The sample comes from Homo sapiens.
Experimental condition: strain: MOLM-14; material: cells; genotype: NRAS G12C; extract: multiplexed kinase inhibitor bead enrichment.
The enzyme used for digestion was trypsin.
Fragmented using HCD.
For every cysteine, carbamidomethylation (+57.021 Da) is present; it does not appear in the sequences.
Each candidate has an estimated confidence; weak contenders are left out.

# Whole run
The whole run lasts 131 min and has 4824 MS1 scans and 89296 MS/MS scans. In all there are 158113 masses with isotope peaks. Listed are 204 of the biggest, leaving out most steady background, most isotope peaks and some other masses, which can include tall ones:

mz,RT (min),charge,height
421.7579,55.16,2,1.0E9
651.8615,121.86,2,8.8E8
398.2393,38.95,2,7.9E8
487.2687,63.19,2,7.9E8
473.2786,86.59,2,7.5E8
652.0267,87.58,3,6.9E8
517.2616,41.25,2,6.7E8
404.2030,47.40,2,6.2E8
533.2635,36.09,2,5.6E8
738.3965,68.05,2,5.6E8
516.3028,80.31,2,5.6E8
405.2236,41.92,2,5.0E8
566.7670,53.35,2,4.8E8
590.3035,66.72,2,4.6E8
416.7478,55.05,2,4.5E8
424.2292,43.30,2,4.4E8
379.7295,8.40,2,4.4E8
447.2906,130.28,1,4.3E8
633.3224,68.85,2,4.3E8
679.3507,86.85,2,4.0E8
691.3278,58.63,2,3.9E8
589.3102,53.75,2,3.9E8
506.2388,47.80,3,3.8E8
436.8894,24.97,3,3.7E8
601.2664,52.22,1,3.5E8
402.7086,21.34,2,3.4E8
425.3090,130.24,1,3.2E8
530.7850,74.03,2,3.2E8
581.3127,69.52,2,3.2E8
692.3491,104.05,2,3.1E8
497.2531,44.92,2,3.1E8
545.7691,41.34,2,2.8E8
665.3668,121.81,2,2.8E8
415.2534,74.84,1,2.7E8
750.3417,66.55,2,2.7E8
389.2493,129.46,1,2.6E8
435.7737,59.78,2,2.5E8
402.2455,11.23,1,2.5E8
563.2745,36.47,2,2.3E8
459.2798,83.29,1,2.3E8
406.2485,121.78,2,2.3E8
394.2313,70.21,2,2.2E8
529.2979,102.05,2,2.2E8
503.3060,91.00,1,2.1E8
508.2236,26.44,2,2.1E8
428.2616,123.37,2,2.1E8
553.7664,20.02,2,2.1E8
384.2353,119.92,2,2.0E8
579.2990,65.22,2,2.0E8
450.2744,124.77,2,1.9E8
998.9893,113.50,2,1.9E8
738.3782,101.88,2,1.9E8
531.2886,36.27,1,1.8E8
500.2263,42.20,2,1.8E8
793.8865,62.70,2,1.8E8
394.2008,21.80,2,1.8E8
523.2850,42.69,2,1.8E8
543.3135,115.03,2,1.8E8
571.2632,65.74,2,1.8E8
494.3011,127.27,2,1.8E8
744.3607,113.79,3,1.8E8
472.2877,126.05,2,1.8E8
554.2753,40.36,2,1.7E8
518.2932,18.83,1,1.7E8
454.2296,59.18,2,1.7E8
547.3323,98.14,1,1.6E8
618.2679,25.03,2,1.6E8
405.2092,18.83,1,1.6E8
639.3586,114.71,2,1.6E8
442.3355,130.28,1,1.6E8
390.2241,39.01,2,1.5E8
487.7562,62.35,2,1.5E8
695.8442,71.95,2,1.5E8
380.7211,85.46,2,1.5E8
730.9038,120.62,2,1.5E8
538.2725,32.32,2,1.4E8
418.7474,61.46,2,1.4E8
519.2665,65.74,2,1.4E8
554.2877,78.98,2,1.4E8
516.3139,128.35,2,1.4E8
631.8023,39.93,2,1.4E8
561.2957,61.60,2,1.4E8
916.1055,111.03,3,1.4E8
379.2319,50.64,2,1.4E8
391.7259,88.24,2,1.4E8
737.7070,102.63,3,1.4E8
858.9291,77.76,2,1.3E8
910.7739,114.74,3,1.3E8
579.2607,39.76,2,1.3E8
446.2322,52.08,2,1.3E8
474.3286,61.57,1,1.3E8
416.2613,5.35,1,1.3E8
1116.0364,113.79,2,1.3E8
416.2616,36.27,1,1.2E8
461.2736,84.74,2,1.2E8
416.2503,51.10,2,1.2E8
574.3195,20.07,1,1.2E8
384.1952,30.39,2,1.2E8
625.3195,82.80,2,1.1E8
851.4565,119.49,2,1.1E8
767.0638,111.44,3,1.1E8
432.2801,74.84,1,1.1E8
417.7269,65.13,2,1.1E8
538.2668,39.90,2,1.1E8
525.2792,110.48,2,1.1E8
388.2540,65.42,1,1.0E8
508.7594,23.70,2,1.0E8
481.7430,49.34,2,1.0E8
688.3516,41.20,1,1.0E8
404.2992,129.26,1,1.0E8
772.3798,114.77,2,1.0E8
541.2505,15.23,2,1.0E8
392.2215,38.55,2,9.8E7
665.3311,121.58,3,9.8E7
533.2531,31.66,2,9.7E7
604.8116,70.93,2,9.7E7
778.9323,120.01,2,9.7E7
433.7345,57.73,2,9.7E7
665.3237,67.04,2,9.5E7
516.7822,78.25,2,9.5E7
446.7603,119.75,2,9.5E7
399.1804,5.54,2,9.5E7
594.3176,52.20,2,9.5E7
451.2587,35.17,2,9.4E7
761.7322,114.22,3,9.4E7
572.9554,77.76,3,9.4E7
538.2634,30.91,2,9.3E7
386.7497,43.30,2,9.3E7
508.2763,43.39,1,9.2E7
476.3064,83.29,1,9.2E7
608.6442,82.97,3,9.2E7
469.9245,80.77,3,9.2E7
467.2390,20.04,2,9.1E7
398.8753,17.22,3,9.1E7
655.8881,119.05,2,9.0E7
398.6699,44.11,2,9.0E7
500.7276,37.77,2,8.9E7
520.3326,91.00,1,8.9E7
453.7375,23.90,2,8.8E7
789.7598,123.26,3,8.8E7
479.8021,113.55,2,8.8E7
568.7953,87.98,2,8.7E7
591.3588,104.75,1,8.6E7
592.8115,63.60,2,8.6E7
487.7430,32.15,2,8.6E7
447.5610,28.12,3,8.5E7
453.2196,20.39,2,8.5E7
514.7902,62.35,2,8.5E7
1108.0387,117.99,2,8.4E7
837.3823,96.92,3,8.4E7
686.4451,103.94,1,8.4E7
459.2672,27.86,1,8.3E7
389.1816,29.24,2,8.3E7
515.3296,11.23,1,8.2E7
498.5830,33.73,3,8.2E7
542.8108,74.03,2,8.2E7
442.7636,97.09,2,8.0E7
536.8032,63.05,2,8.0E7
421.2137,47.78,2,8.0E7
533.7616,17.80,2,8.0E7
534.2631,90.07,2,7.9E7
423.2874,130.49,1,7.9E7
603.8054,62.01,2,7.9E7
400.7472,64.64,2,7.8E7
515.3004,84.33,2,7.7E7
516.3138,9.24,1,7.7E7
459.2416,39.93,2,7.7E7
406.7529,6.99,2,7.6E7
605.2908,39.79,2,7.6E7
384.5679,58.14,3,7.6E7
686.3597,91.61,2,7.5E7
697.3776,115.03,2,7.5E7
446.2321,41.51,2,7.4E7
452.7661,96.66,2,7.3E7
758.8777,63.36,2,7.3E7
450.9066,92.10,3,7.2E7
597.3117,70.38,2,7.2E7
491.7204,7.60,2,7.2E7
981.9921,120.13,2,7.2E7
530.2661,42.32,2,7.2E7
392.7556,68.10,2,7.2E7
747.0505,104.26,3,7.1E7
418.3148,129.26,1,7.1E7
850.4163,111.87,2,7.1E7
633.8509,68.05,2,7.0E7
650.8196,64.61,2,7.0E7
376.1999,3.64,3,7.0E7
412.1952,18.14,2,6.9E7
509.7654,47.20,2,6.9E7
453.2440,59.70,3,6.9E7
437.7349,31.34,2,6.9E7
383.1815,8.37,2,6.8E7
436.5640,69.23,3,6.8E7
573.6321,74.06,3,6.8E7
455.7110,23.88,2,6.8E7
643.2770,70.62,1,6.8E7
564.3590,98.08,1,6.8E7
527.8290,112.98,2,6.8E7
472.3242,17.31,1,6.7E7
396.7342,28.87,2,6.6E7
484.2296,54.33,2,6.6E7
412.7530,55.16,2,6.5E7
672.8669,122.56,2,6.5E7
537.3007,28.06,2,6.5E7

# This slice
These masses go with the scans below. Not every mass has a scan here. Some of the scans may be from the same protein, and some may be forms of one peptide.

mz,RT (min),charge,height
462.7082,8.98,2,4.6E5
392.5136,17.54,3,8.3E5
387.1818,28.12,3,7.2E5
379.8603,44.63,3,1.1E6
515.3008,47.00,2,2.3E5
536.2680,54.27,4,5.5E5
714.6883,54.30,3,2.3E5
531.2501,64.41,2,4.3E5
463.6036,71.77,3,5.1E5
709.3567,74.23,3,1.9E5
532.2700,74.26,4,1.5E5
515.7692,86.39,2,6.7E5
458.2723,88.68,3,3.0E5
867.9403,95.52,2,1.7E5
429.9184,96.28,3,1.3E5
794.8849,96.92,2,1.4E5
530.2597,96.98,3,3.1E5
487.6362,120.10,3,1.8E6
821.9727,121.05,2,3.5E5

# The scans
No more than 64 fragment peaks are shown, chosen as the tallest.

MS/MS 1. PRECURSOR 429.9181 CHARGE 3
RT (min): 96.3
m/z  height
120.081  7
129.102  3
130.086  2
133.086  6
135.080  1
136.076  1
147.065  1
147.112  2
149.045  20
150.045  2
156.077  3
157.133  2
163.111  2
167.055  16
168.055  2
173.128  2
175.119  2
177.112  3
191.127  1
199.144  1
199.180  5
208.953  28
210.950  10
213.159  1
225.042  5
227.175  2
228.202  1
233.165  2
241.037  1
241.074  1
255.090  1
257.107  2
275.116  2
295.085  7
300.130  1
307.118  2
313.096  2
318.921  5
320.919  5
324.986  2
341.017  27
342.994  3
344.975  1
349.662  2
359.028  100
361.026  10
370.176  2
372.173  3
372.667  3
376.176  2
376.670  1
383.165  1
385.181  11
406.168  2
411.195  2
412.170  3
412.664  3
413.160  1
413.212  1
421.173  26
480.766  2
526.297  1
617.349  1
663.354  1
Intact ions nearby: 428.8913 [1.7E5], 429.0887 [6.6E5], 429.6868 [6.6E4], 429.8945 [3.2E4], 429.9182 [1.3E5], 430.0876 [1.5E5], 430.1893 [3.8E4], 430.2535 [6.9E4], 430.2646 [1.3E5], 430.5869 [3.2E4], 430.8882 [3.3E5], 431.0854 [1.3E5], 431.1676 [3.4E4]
Fragment matches: {"156.08": "y1", "300.13": "y3", "413.21": "y4", "526.30": "y5", "663.35": "y6", "480.77": "y9++", "227.18": "b2", "199.18": "a2"}
Suggested sequence: LLTPSIHLISGH
Est. probability: 80%
Source protein: Serine/threonine-protein kinase mTOR (MTOR, P42345), if the peptide is right

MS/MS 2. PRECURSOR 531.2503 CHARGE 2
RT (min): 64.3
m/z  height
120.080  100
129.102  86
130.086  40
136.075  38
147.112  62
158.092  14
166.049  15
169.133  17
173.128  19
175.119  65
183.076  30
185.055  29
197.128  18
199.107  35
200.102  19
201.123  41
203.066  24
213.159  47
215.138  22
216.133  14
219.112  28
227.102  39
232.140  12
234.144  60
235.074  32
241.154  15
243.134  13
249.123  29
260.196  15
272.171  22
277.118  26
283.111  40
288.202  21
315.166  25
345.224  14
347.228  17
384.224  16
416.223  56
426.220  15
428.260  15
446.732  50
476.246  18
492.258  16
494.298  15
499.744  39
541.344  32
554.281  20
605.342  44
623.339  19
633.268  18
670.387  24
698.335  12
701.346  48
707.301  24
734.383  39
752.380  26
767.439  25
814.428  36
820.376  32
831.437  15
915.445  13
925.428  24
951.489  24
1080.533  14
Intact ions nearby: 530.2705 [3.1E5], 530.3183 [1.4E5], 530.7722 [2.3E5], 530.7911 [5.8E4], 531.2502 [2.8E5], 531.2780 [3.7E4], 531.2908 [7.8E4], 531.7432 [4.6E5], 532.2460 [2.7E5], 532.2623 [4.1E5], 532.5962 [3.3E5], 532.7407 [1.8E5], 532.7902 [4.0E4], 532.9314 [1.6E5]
Fragment matches: {"175.12": "y1", "232.14": "y2", "345.22": "y3", "492.26": "y4", "605.34": "y5", "734.38": "y6", "831.44": "y7", "416.22": "y7++", "158.09": "y1-NH3", "428.26": "y4-CH4SO", "541.34": "y5-CH4SO", "670.39": "y6-CH4SO", "767.44": "y7-CH4SO", "384.22": "y7-CH4SO++", "203.07": "a2"}
Suggested sequence: DDPELM[Oxidation]LGR
Est. probability: 99%
Source protein: Serine/threonine-protein kinase mTOR (MTOR, P42345)

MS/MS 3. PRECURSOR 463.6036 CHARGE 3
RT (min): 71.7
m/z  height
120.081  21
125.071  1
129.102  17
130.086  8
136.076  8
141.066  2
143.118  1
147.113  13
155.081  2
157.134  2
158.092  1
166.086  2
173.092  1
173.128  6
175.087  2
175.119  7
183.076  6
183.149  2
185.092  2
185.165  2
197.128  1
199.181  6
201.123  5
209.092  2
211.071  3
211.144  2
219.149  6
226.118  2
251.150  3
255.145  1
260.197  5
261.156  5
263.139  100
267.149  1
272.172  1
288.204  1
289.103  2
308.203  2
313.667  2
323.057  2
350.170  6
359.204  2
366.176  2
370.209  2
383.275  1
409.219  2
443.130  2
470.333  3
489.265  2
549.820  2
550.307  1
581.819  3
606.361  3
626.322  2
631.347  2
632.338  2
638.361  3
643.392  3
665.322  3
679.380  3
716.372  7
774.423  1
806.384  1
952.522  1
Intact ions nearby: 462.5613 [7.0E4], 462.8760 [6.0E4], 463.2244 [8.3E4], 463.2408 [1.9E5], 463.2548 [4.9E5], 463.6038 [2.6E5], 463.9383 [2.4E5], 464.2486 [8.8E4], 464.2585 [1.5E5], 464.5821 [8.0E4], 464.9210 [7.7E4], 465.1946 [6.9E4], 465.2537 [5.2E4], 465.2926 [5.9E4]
Fragment matches: {"147.11": "y1", "260.20": "y2", "470.33": "y4", "581.82": "y9++", "638.36": "y10++", "383.28": "b3", "643.39": "b5", "129.10": "y1-H2O", "130.09": "y1-NH3", "549.82": "y9-CH4SO++", "606.36": "y10-CH4SO++", "952.52": "b8-CH4SO", "199.18": "a2", "136.08": "immonium Y"}
Suggested sequence: LIRPYM[Oxidation]EPILK
Est. probability: 99%
Source protein: Serine/threonine-protein kinase mTOR (MTOR, P42345)

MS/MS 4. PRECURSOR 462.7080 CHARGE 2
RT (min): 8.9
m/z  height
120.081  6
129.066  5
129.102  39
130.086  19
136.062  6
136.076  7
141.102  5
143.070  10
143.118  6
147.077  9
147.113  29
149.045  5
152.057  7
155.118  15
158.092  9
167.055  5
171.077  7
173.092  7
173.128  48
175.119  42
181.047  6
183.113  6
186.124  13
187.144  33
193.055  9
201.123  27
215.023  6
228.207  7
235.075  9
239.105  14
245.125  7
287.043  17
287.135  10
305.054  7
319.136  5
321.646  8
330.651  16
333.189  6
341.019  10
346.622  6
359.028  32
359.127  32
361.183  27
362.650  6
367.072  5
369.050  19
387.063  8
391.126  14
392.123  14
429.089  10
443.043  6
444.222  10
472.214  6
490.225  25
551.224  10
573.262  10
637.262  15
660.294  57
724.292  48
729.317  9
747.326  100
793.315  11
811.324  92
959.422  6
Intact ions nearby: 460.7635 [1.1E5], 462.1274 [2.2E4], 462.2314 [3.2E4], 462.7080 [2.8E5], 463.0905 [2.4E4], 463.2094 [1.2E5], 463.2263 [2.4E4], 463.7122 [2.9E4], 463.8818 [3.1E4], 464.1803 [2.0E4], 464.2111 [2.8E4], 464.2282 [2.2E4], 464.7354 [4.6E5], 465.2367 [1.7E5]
Fragment matches: {"175.12": "y1", "361.18": "y3", "490.23": "y4", "637.26": "y5", "319.14": "y5++", "724.29": "y6", "362.65": "y6++", "811.32": "y7", "201.12": "b2", "158.09": "y1-NH3", "287.14": "y2-NH3", "472.21": "y4-H2O", "573.26": "y5-CH4SO", "660.29": "y6-CH4SO", "330.65": "y6-CH4SO++", "747.33": "y7-CH4SO", "793.32": "y7-H2O", "183.11": "b2-H2O", "173.13": "a2"}
Suggested sequence: ISSM[Oxidation]EGER
Est. probability: 99%
Source protein: Serine/threonine-protein kinase mTOR (MTOR, P42345)

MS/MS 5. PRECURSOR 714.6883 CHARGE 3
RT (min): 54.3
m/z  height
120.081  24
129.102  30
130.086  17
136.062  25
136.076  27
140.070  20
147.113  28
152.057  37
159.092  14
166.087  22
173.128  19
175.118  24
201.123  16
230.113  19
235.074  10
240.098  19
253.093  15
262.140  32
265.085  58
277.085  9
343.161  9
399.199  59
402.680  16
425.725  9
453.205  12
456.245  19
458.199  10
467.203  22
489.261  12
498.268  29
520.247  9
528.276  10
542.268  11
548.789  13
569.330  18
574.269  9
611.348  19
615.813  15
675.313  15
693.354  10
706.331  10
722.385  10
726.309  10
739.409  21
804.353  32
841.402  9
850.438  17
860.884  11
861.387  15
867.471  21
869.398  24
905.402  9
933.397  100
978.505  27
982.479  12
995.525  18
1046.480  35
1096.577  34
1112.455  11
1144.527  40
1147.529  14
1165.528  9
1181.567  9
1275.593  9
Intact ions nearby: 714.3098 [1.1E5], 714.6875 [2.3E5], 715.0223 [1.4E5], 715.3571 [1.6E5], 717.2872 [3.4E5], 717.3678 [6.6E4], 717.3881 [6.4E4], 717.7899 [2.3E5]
Fragment matches: {"147.11": "y1", "262.14": "y2", "399.20": "y3", "498.27": "y4", "611.35": "y5", "739.41": "y6", "867.47": "y7", "995.53": "y8", "1096.58": "y9", "548.79": "y9++", "528.28": "b4", "675.31": "b5", "804.35": "b6", "402.68": "b6++", "933.40": "b7", "467.20": "b7++", "1046.48": "b8", "1147.53": "b9", "574.27": "b9++", "1275.59": "b10", "129.10": "y1-H2O", "130.09": "y1-NH3", "722.39": "y6-NH3", "850.44": "y7-NH3", "425.73": "y7-NH3++", "978.51": "y8-NH3", "489.26": "y8-H2O++", "869.40": "b7-CH4SO", "458.20": "b7-H2O++", "982.48": "b8-CH4SO", "905.40": "a7", "693.35": "p-CH4SO+++", "230.11": "int(TQ)", "253.09": "int(HD)", "277.09": "int(EM[Oxidation])"}
Suggested sequence: LREEM[Oxidation]EEITQQQLVHDK
Est. probability: 99%
Source protein: Serine/threonine-protein kinase mTOR (MTOR, P42345)

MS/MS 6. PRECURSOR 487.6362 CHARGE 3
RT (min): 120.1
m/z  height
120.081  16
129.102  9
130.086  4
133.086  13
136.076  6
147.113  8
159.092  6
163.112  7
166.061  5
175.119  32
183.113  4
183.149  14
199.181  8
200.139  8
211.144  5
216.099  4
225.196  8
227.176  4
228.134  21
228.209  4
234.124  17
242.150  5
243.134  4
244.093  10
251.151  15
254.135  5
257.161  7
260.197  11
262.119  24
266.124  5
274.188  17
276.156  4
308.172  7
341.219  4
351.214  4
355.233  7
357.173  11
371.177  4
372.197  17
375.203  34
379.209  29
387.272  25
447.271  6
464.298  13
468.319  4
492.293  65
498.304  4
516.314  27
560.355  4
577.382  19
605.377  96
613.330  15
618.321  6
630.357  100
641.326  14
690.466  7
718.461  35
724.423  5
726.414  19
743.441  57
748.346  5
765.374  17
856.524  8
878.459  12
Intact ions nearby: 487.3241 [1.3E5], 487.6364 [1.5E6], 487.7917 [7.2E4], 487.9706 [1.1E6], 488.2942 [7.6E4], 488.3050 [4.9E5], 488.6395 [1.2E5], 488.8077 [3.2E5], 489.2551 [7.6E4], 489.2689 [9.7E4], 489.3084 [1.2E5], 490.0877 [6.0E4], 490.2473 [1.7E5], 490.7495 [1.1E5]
Fragment matches: {"175.12": "y1", "274.19": "y2", "387.27": "y3", "516.31": "y4", "630.36": "y5", "743.44": "y6", "856.52": "y7", "251.15": "b2", "308.17": "b3", "379.21": "b4", "492.29": "b5", "605.38": "b6", "718.46": "b7", "257.16": "y2-NH3", "498.30": "y4-H2O", "613.33": "y5-NH3", "726.41": "y6-NH3", "351.21": "a4", "464.30": "a5", "577.38": "a6", "690.47": "a7", "199.18": "int(LL-CO)", "200.14": "int(LN-CO)", "216.10": "int(NE-CO)", "227.18": "int(LL)", "228.13": "int(LN)", "242.15": "int(GAL)", "243.13": "int(EL)", "244.09": "int(NE)", "266.12": "int(HGA)", "341.22": "int(ILN)", "355.23": "int(GALL)"}
Suggested sequence: IHGALLILNELVR
Est. probability: 99%
Source protein: Serine/threonine-protein kinase mTOR (MTOR, P42345)

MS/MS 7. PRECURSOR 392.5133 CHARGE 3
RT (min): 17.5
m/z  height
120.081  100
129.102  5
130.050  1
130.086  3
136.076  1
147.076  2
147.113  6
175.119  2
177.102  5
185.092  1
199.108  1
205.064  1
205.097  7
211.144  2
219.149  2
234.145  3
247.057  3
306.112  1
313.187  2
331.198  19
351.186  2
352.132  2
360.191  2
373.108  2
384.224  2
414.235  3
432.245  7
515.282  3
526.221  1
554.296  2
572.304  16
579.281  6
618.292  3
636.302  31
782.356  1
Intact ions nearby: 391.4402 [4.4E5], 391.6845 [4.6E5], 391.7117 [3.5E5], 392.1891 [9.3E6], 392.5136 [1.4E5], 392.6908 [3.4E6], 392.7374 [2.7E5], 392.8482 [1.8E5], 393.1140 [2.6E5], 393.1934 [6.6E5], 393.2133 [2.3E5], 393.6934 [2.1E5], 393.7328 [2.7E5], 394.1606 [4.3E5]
Fragment matches: {"175.12": "y1", "782.36": "y7", "219.15": "a2", "185.09": "int(SP)", "120.08": "immonium F"}
Suggested sequence: VFM[Oxidation]HDNSPGR
Est. probability: 60%
Source protein: Serine/threonine-protein kinase mTOR (MTOR, P42345), if the peptide is right
Further peaks fit a co-eluting peptide: FGM[Oxidation]TPSK (2+), giving y1 147.11, b2 205.10, y2 234.15, y3 331.20, b3 352.13, y4 432.25, y5 579.28, y6 636.30

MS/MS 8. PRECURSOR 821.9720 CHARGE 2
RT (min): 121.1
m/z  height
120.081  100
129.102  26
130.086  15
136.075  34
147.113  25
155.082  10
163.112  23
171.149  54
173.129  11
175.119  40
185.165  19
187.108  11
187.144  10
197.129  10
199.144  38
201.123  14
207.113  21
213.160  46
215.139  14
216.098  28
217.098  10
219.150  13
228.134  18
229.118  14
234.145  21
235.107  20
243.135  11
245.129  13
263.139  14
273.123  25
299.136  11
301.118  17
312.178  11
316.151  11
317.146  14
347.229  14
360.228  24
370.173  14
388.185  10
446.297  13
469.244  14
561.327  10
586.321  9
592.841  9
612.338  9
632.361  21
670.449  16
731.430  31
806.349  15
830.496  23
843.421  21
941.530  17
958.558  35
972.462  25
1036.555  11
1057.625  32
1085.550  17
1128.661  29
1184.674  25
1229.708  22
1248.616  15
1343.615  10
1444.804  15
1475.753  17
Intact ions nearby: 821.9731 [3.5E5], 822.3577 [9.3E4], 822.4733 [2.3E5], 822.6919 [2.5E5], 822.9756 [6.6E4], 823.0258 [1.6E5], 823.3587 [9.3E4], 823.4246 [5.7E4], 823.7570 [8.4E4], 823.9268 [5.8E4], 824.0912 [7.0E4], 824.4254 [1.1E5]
Fragment matches: {"147.11": "y1", "234.15": "y2", "347.23": "y3", "446.30": "y4", "561.33": "y5", "632.36": "y6", "731.43": "y7", "830.50": "y8", "958.56": "y9", "1057.63": "y10", "1128.66": "y11", "1229.71": "y12", "1444.80": "y14", "199.14": "b2", "586.32": "b6", "129.10": "y1-H2O", "130.09": "y1-NH3", "941.53": "y9-NH3", "171.15": "a2", "299.14": "int(SQT-H2O)", "317.15": "int(SQT)", "388.19": "int(SQTA)"}
Suggested sequence: VVSQTAVQVVADVLSK
Est. probability: 99%
Source protein: Serine/threonine-protein kinase mTOR (MTOR, P42345)

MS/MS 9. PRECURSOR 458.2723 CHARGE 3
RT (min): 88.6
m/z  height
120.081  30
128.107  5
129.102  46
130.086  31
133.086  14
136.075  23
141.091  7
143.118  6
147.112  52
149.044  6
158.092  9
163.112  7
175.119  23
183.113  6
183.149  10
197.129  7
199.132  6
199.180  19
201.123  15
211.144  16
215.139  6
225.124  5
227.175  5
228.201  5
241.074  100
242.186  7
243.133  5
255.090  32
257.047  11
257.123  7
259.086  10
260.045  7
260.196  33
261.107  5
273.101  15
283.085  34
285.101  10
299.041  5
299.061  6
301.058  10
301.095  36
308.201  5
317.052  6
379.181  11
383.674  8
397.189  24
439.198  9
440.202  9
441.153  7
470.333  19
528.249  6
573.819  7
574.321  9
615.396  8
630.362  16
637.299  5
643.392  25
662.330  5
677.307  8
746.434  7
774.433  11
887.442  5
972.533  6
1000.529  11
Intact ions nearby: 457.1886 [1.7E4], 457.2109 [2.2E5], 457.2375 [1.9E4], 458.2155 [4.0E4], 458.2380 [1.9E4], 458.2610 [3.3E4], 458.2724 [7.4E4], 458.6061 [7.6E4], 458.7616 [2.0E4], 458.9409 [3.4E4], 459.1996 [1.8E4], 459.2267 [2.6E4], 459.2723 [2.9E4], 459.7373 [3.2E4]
Compared with scan 3, this peptide measures about 15.99 Da lighter. Shared peaks include scan 3's b5, y1, y2 and y4. Shifted by that mass, divided by the ion's charge: that scan's y9++ to 573.82, y10++ to 630.36.
Fragment matches: {"147.11": "y1", "260.20": "y2", "470.33": "y4", "573.82": "y9++", "630.36": "y10++", "227.18": "b2", "643.39": "b5", "774.43": "b6", "1000.53": "b8", "129.10": "y1-H2O", "130.09": "y1-NH3", "242.19": "y2-H2O", "199.18": "a2", "615.40": "a5", "746.43": "a6", "972.53": "a8", "136.08": "immonium Y", "574.32": "y9++ isotope"}
Suggested sequence: LIRPYMEPILK
Est. probability: 99%
Source protein: Serine/threonine-protein kinase mTOR (MTOR, P42345)

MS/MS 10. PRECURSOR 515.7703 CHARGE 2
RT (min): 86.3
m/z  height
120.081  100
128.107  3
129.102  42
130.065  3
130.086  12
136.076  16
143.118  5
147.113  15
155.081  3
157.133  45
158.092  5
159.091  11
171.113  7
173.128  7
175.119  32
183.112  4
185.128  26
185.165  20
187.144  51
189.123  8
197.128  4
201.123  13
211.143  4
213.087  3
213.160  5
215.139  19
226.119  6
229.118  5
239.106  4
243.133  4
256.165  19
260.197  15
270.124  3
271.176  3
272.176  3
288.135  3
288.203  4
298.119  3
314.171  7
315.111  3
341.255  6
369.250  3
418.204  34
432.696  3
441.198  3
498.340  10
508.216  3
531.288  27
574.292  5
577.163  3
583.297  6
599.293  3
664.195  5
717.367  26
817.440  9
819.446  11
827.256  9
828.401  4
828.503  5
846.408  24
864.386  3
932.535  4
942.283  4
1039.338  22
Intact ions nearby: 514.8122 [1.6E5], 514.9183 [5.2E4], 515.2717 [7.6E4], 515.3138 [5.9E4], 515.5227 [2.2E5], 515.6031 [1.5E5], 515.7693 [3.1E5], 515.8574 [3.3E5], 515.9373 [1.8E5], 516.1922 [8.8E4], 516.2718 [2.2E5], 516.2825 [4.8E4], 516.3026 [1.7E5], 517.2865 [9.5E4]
Fragment matches: {"175.12": "y1", "418.20": "y4", "531.29": "y5", "717.37": "y6", "846.41": "y7", "185.13": "b2", "314.17": "b3", "158.09": "y1-NH3", "828.40": "y7-H2O", "157.13": "a2", "159.09": "immonium W"}
Suggested sequence: ALEWLGADR
Est. probability: 99%
Source protein: Serine/threonine-protein kinase mTOR (MTOR, P42345)

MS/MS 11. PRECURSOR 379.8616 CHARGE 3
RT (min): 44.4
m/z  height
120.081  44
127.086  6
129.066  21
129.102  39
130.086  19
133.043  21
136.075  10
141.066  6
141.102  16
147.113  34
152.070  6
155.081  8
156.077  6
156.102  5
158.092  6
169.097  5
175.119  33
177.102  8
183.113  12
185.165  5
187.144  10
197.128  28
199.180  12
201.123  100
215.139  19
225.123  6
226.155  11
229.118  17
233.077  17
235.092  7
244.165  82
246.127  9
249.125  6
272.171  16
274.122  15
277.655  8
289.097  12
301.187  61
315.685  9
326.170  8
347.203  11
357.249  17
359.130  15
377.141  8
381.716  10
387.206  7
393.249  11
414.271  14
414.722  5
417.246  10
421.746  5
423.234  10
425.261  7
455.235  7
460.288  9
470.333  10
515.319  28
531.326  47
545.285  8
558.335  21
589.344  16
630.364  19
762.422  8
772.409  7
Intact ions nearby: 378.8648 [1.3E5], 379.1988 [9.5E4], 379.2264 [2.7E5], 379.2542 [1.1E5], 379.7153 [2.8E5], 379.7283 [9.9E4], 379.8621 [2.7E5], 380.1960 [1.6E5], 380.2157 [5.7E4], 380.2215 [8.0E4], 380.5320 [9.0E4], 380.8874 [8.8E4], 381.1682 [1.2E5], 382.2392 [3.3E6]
Fragment matches: {"175.12": "y1", "272.17": "y2", "558.34": "y5", "762.42": "y7", "381.72": "y7++", "455.24": "y8++", "229.12": "b2", "158.09": "y1-NH3", "423.23": "y8-CH4SO++", "201.12": "a2", "120.08": "immonium F"}
Suggested sequence: DLM[Oxidation]GFGTKPR
Est. probability: 99%
Source protein: Serine/threonine-protein kinase mTOR (MTOR, P42345)
Further peaks fit a co-eluting peptide: GACLLPK (2+), giving b2 129.07, y1 147.11, y2 244.17, b3 289.10, y3 357.25, y4 470.33, y5 630.36

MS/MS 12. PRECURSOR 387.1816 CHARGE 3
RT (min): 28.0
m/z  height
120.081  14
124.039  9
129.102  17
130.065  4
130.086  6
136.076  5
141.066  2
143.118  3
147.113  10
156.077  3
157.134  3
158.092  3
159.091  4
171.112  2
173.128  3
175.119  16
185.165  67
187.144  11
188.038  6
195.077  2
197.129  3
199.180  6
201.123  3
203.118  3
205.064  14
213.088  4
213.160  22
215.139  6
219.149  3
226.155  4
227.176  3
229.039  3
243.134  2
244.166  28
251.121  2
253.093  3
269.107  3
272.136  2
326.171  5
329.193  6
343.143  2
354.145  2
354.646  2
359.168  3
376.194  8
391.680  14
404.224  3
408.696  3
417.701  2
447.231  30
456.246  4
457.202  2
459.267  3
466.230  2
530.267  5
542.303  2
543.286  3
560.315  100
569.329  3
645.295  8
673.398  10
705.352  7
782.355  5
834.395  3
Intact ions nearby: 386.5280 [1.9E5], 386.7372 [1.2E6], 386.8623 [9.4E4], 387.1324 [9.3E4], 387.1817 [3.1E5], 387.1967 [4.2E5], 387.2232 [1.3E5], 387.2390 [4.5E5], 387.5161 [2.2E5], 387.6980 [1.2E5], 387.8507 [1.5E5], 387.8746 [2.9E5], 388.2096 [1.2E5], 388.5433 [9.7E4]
Fragment matches: {"175.12": "y1", "329.19": "y3", "530.27": "y5", "645.30": "y6", "782.36": "y7", "391.68": "y7++", "457.20": "y8++", "158.09": "y1-NH3", "219.15": "a2", "120.08": "immonium F"}
Suggested sequence: VFMHDNSPGR
Est. probability: 90%
Source protein: Serine/threonine-protein kinase mTOR (MTOR, P42345)

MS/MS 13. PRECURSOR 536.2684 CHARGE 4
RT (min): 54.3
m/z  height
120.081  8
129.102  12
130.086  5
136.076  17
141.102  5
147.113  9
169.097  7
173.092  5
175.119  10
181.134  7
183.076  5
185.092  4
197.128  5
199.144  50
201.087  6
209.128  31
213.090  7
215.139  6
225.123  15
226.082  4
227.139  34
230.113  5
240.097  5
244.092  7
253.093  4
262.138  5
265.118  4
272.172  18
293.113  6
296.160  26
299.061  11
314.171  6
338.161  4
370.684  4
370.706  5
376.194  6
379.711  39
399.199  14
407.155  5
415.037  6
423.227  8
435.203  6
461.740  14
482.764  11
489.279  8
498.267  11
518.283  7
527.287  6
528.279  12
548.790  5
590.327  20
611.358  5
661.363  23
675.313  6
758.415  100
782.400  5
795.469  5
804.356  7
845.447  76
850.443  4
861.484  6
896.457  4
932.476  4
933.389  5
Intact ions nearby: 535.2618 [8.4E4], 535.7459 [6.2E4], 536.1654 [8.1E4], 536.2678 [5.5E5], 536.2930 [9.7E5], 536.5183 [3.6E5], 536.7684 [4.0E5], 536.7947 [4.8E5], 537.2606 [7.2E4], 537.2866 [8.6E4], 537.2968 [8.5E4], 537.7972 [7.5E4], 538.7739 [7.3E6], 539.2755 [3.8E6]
Same neutral mass as scan 5, at another charge and at about the same time. Recurring here: that scan's b4, b5, b6, y1, y2, y3, y4 and y9++.
Fragment matches: {"147.11": "y1", "262.14": "y2", "399.20": "y3", "498.27": "y4", "548.79": "y9++", "528.28": "b4", "675.31": "b5", "338.16": "b5++", "804.36": "b6", "129.10": "y1-H2O", "130.09": "y1-NH3", "850.44": "y7-NH3"}
Suggested sequence: LREEM[Oxidation]EEITQQQLVHDK
Est. probability: 90%
Source protein: Serine/threonine-protein kinase mTOR (MTOR, P42345)

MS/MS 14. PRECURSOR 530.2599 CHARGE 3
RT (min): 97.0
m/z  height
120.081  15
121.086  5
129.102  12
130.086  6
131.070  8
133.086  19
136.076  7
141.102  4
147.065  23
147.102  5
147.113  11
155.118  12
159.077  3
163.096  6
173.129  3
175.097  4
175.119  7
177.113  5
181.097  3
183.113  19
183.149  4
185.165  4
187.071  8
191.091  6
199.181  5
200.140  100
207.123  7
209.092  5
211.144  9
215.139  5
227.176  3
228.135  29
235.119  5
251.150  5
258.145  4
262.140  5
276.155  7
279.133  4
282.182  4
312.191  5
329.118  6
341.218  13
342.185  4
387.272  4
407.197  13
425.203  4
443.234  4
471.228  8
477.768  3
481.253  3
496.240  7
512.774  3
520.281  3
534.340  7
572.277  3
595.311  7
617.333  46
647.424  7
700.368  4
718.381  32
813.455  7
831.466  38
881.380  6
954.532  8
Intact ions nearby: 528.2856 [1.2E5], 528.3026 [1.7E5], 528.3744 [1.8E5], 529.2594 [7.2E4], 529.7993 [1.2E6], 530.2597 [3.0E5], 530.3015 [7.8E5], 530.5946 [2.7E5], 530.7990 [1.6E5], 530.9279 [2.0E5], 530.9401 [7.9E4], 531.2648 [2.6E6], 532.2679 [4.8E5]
Fragment matches: {"147.11": "y1", "262.14": "y2", "425.20": "y3", "496.24": "y4", "595.31": "y5", "251.15": "b2", "881.38": "b7", "129.10": "y1-H2O", "130.09": "y1-NH3", "407.20": "y3-H2O", "136.08": "immonium Y"}
Suggested sequence: LHEWEDALVAYDK
Est. probability: 90%
Source protein: Serine/threonine-protein kinase mTOR (MTOR, P42345)

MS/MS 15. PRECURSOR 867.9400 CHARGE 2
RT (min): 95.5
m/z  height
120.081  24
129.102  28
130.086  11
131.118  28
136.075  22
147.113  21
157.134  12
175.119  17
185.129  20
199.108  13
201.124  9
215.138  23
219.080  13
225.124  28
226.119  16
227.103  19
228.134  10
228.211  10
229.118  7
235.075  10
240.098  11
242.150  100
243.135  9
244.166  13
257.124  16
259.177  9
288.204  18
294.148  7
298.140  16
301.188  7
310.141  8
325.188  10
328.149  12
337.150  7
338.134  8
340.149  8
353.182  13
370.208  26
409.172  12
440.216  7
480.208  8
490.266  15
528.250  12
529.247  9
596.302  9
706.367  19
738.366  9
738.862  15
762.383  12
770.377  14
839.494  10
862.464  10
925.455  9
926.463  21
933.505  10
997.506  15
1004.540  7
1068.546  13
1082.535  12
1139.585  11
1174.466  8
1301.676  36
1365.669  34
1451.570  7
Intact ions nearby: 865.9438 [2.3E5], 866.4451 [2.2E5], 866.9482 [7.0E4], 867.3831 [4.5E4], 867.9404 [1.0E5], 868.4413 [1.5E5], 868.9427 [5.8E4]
Fragment matches: {"147.11": "y1", "294.15": "y2", "528.25": "y4", "770.38": "y6", "926.46": "y8", "997.51": "y9", "1068.55": "y10", "1139.59": "y11", "1365.67": "y13", "242.15": "b2", "370.21": "b3", "596.30": "b5", "738.37": "b7", "129.10": "y1-H2O", "130.09": "y1-NH3", "301.19": "y3-CH4SO", "862.46": "y8-CH4SO", "933.51": "y9-CH4SO", "1004.54": "y10-CH4SO", "1301.68": "y13-CH4SO", "738.86": "y14-NH3++", "225.12": "b2-NH3", "353.18": "b3-NH3", "228.13": "int(AGV)", "298.14": "int(PEA)", "440.22": "int(PEAAA)", "136.08": "immonium Y"}
Suggested sequence: LQQPEAAAGVLEYAM[Oxidation]K
Est. probability: 99%
Source protein: Serine/threonine-protein kinase mTOR (MTOR, P42345)

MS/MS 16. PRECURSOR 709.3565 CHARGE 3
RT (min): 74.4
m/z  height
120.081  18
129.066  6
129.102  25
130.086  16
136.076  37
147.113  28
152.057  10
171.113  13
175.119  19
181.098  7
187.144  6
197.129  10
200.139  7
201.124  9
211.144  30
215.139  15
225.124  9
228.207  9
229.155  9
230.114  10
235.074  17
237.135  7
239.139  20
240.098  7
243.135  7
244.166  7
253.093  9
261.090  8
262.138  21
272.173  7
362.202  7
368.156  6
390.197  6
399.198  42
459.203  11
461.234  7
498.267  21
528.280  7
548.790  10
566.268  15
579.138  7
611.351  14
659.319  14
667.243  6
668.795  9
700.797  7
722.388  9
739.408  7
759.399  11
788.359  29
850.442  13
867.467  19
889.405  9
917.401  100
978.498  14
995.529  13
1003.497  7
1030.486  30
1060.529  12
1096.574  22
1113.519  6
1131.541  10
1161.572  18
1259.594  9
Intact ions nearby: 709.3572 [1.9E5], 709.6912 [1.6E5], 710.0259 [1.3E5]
Relative to scan 5, the neutral mass is about 16.00 Da lighter. Recurring here: that scan's y3, y4, y5, y6, y7, y8, y9 and y9++. Shifted by that mass, divided by the ion's charge: that scan's b5 to 659.32, b6 to 788.36, b7 to 917.40, b7++ to 459.20, b8 to 1030.49.
Fragment matches: {"147.11": "y1", "262.14": "y2", "399.20": "y3", "498.27": "y4", "611.35": "y5", "739.41": "y6", "867.47": "y7", "995.53": "y8", "1096.57": "y9", "548.79": "y9++", "528.28": "b4", "659.32": "b5", "788.36": "b6", "917.40": "b7", "459.20": "b7++", "1030.49": "b8", "1131.54": "b9", "566.27": "b9++", "1259.59": "b10", "129.10": "y1-H2O", "130.09": "y1-NH3", "722.39": "y6-NH3", "850.44": "y7-NH3", "978.50": "y8-NH3", "1113.52": "b9-H2O", "889.41": "a7", "187.14": "int(IT-CO)", "197.13": "int(IT-H2O)", "215.14": "int(IT)", "225.12": "int(EI-H2O)", "230.11": "int(TQ)", "237.14": "int(VH)", "243.14": "int(EI)", "253.09": "int(HD)", "261.09": "int(EM)"}
Suggested sequence: LREEMEEITQQQLVHDK
Est. probability: 99%
Source protein: Serine/threonine-protein kinase mTOR (MTOR, P42345)

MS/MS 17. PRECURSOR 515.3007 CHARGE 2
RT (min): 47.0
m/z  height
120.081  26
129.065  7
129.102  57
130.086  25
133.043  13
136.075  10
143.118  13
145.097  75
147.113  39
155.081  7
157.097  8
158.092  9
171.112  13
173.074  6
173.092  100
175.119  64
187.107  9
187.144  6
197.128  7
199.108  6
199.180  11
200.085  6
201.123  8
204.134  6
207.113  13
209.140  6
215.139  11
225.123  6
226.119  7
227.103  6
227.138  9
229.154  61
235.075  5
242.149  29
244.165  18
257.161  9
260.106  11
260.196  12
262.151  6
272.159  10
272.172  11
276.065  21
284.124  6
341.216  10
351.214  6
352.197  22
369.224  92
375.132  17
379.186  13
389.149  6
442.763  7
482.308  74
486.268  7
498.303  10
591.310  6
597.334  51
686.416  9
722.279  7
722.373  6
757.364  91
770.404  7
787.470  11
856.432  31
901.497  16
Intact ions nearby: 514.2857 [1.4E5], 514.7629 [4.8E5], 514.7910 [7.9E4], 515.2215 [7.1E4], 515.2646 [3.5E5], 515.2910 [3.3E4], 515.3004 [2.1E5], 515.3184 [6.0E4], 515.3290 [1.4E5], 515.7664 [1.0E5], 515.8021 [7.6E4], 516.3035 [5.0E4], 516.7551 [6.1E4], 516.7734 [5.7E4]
Fragment matches: {"147.11": "y1", "260.20": "y2", "901.50": "y8", "770.40": "b7", "129.10": "y1-H2O", "130.09": "y1-NH3", "226.12": "b2-H2O", "227.10": "b2-NH3"}
Suggested sequence: KDIQDGLLK
Est. probability: 90%
Source protein: Serine/threonine-protein kinase mTOR (MTOR, P42345)
Further peaks fit a co-eluting peptide: TAVCDIPPR (2+), giving b2 173.09, y1 175.12, b3 272.16, y2 272.17, y3 369.22, y4 482.31, y5 597.33, y6 757.36, y7 856.43

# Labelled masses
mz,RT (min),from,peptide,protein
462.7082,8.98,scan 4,ISSM[Oxidation]EGER,MTOR
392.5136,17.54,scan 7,VFM[Oxidation]HDNSPGR (uncertain),"MTOR, if the peptide is right"
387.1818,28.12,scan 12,VFMHDNSPGR,MTOR
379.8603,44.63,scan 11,DLM[Oxidation]GFGTKPR,MTOR
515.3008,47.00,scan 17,KDIQDGLLK,MTOR
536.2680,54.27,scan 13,LREEM[Oxidation]EEITQQQLVHDK,MTOR
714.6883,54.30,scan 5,LREEM[Oxidation]EEITQQQLVHDK,MTOR
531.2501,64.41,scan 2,DDPELM[Oxidation]LGR,MTOR
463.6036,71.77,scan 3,LIRPYM[Oxidation]EPILK,MTOR
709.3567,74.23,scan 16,LREEMEEITQQQLVHDK,MTOR
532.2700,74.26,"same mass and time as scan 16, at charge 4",LREEMEEITQQQLVHDK,MTOR
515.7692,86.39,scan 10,ALEWLGADR,MTOR
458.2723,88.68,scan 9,LIRPYMEPILK,MTOR
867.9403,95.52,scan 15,LQQPEAAAGVLEYAM[Oxidation]K,MTOR
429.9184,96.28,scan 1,LLTPSIHLISGH (uncertain),"MTOR, if the peptide is right"
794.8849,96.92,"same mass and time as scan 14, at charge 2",LHEWEDALVAYDK,MTOR
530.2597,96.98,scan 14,LHEWEDALVAYDK,MTOR
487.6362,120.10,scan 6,IHGALLILNELVR,MTOR
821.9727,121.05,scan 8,VVSQTAVQVVADVLSK,MTOR

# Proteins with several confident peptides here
- Scans 2, 3, 4, 5, 6, 8, 9, 10, 11, 12, 13, 14, 15, 16 and 17: 12 peptides of Serine/threonine-protein kinase mTOR (MTOR, P42345). These scans cover residues 152-160, 261-298, 302-311, 533-541, 643-658, 767-777, 1081-1090, 1423-1438, 1453-1465 and 1472-1480 of its 2549 residues. Scans 1 and 7 may belong here too.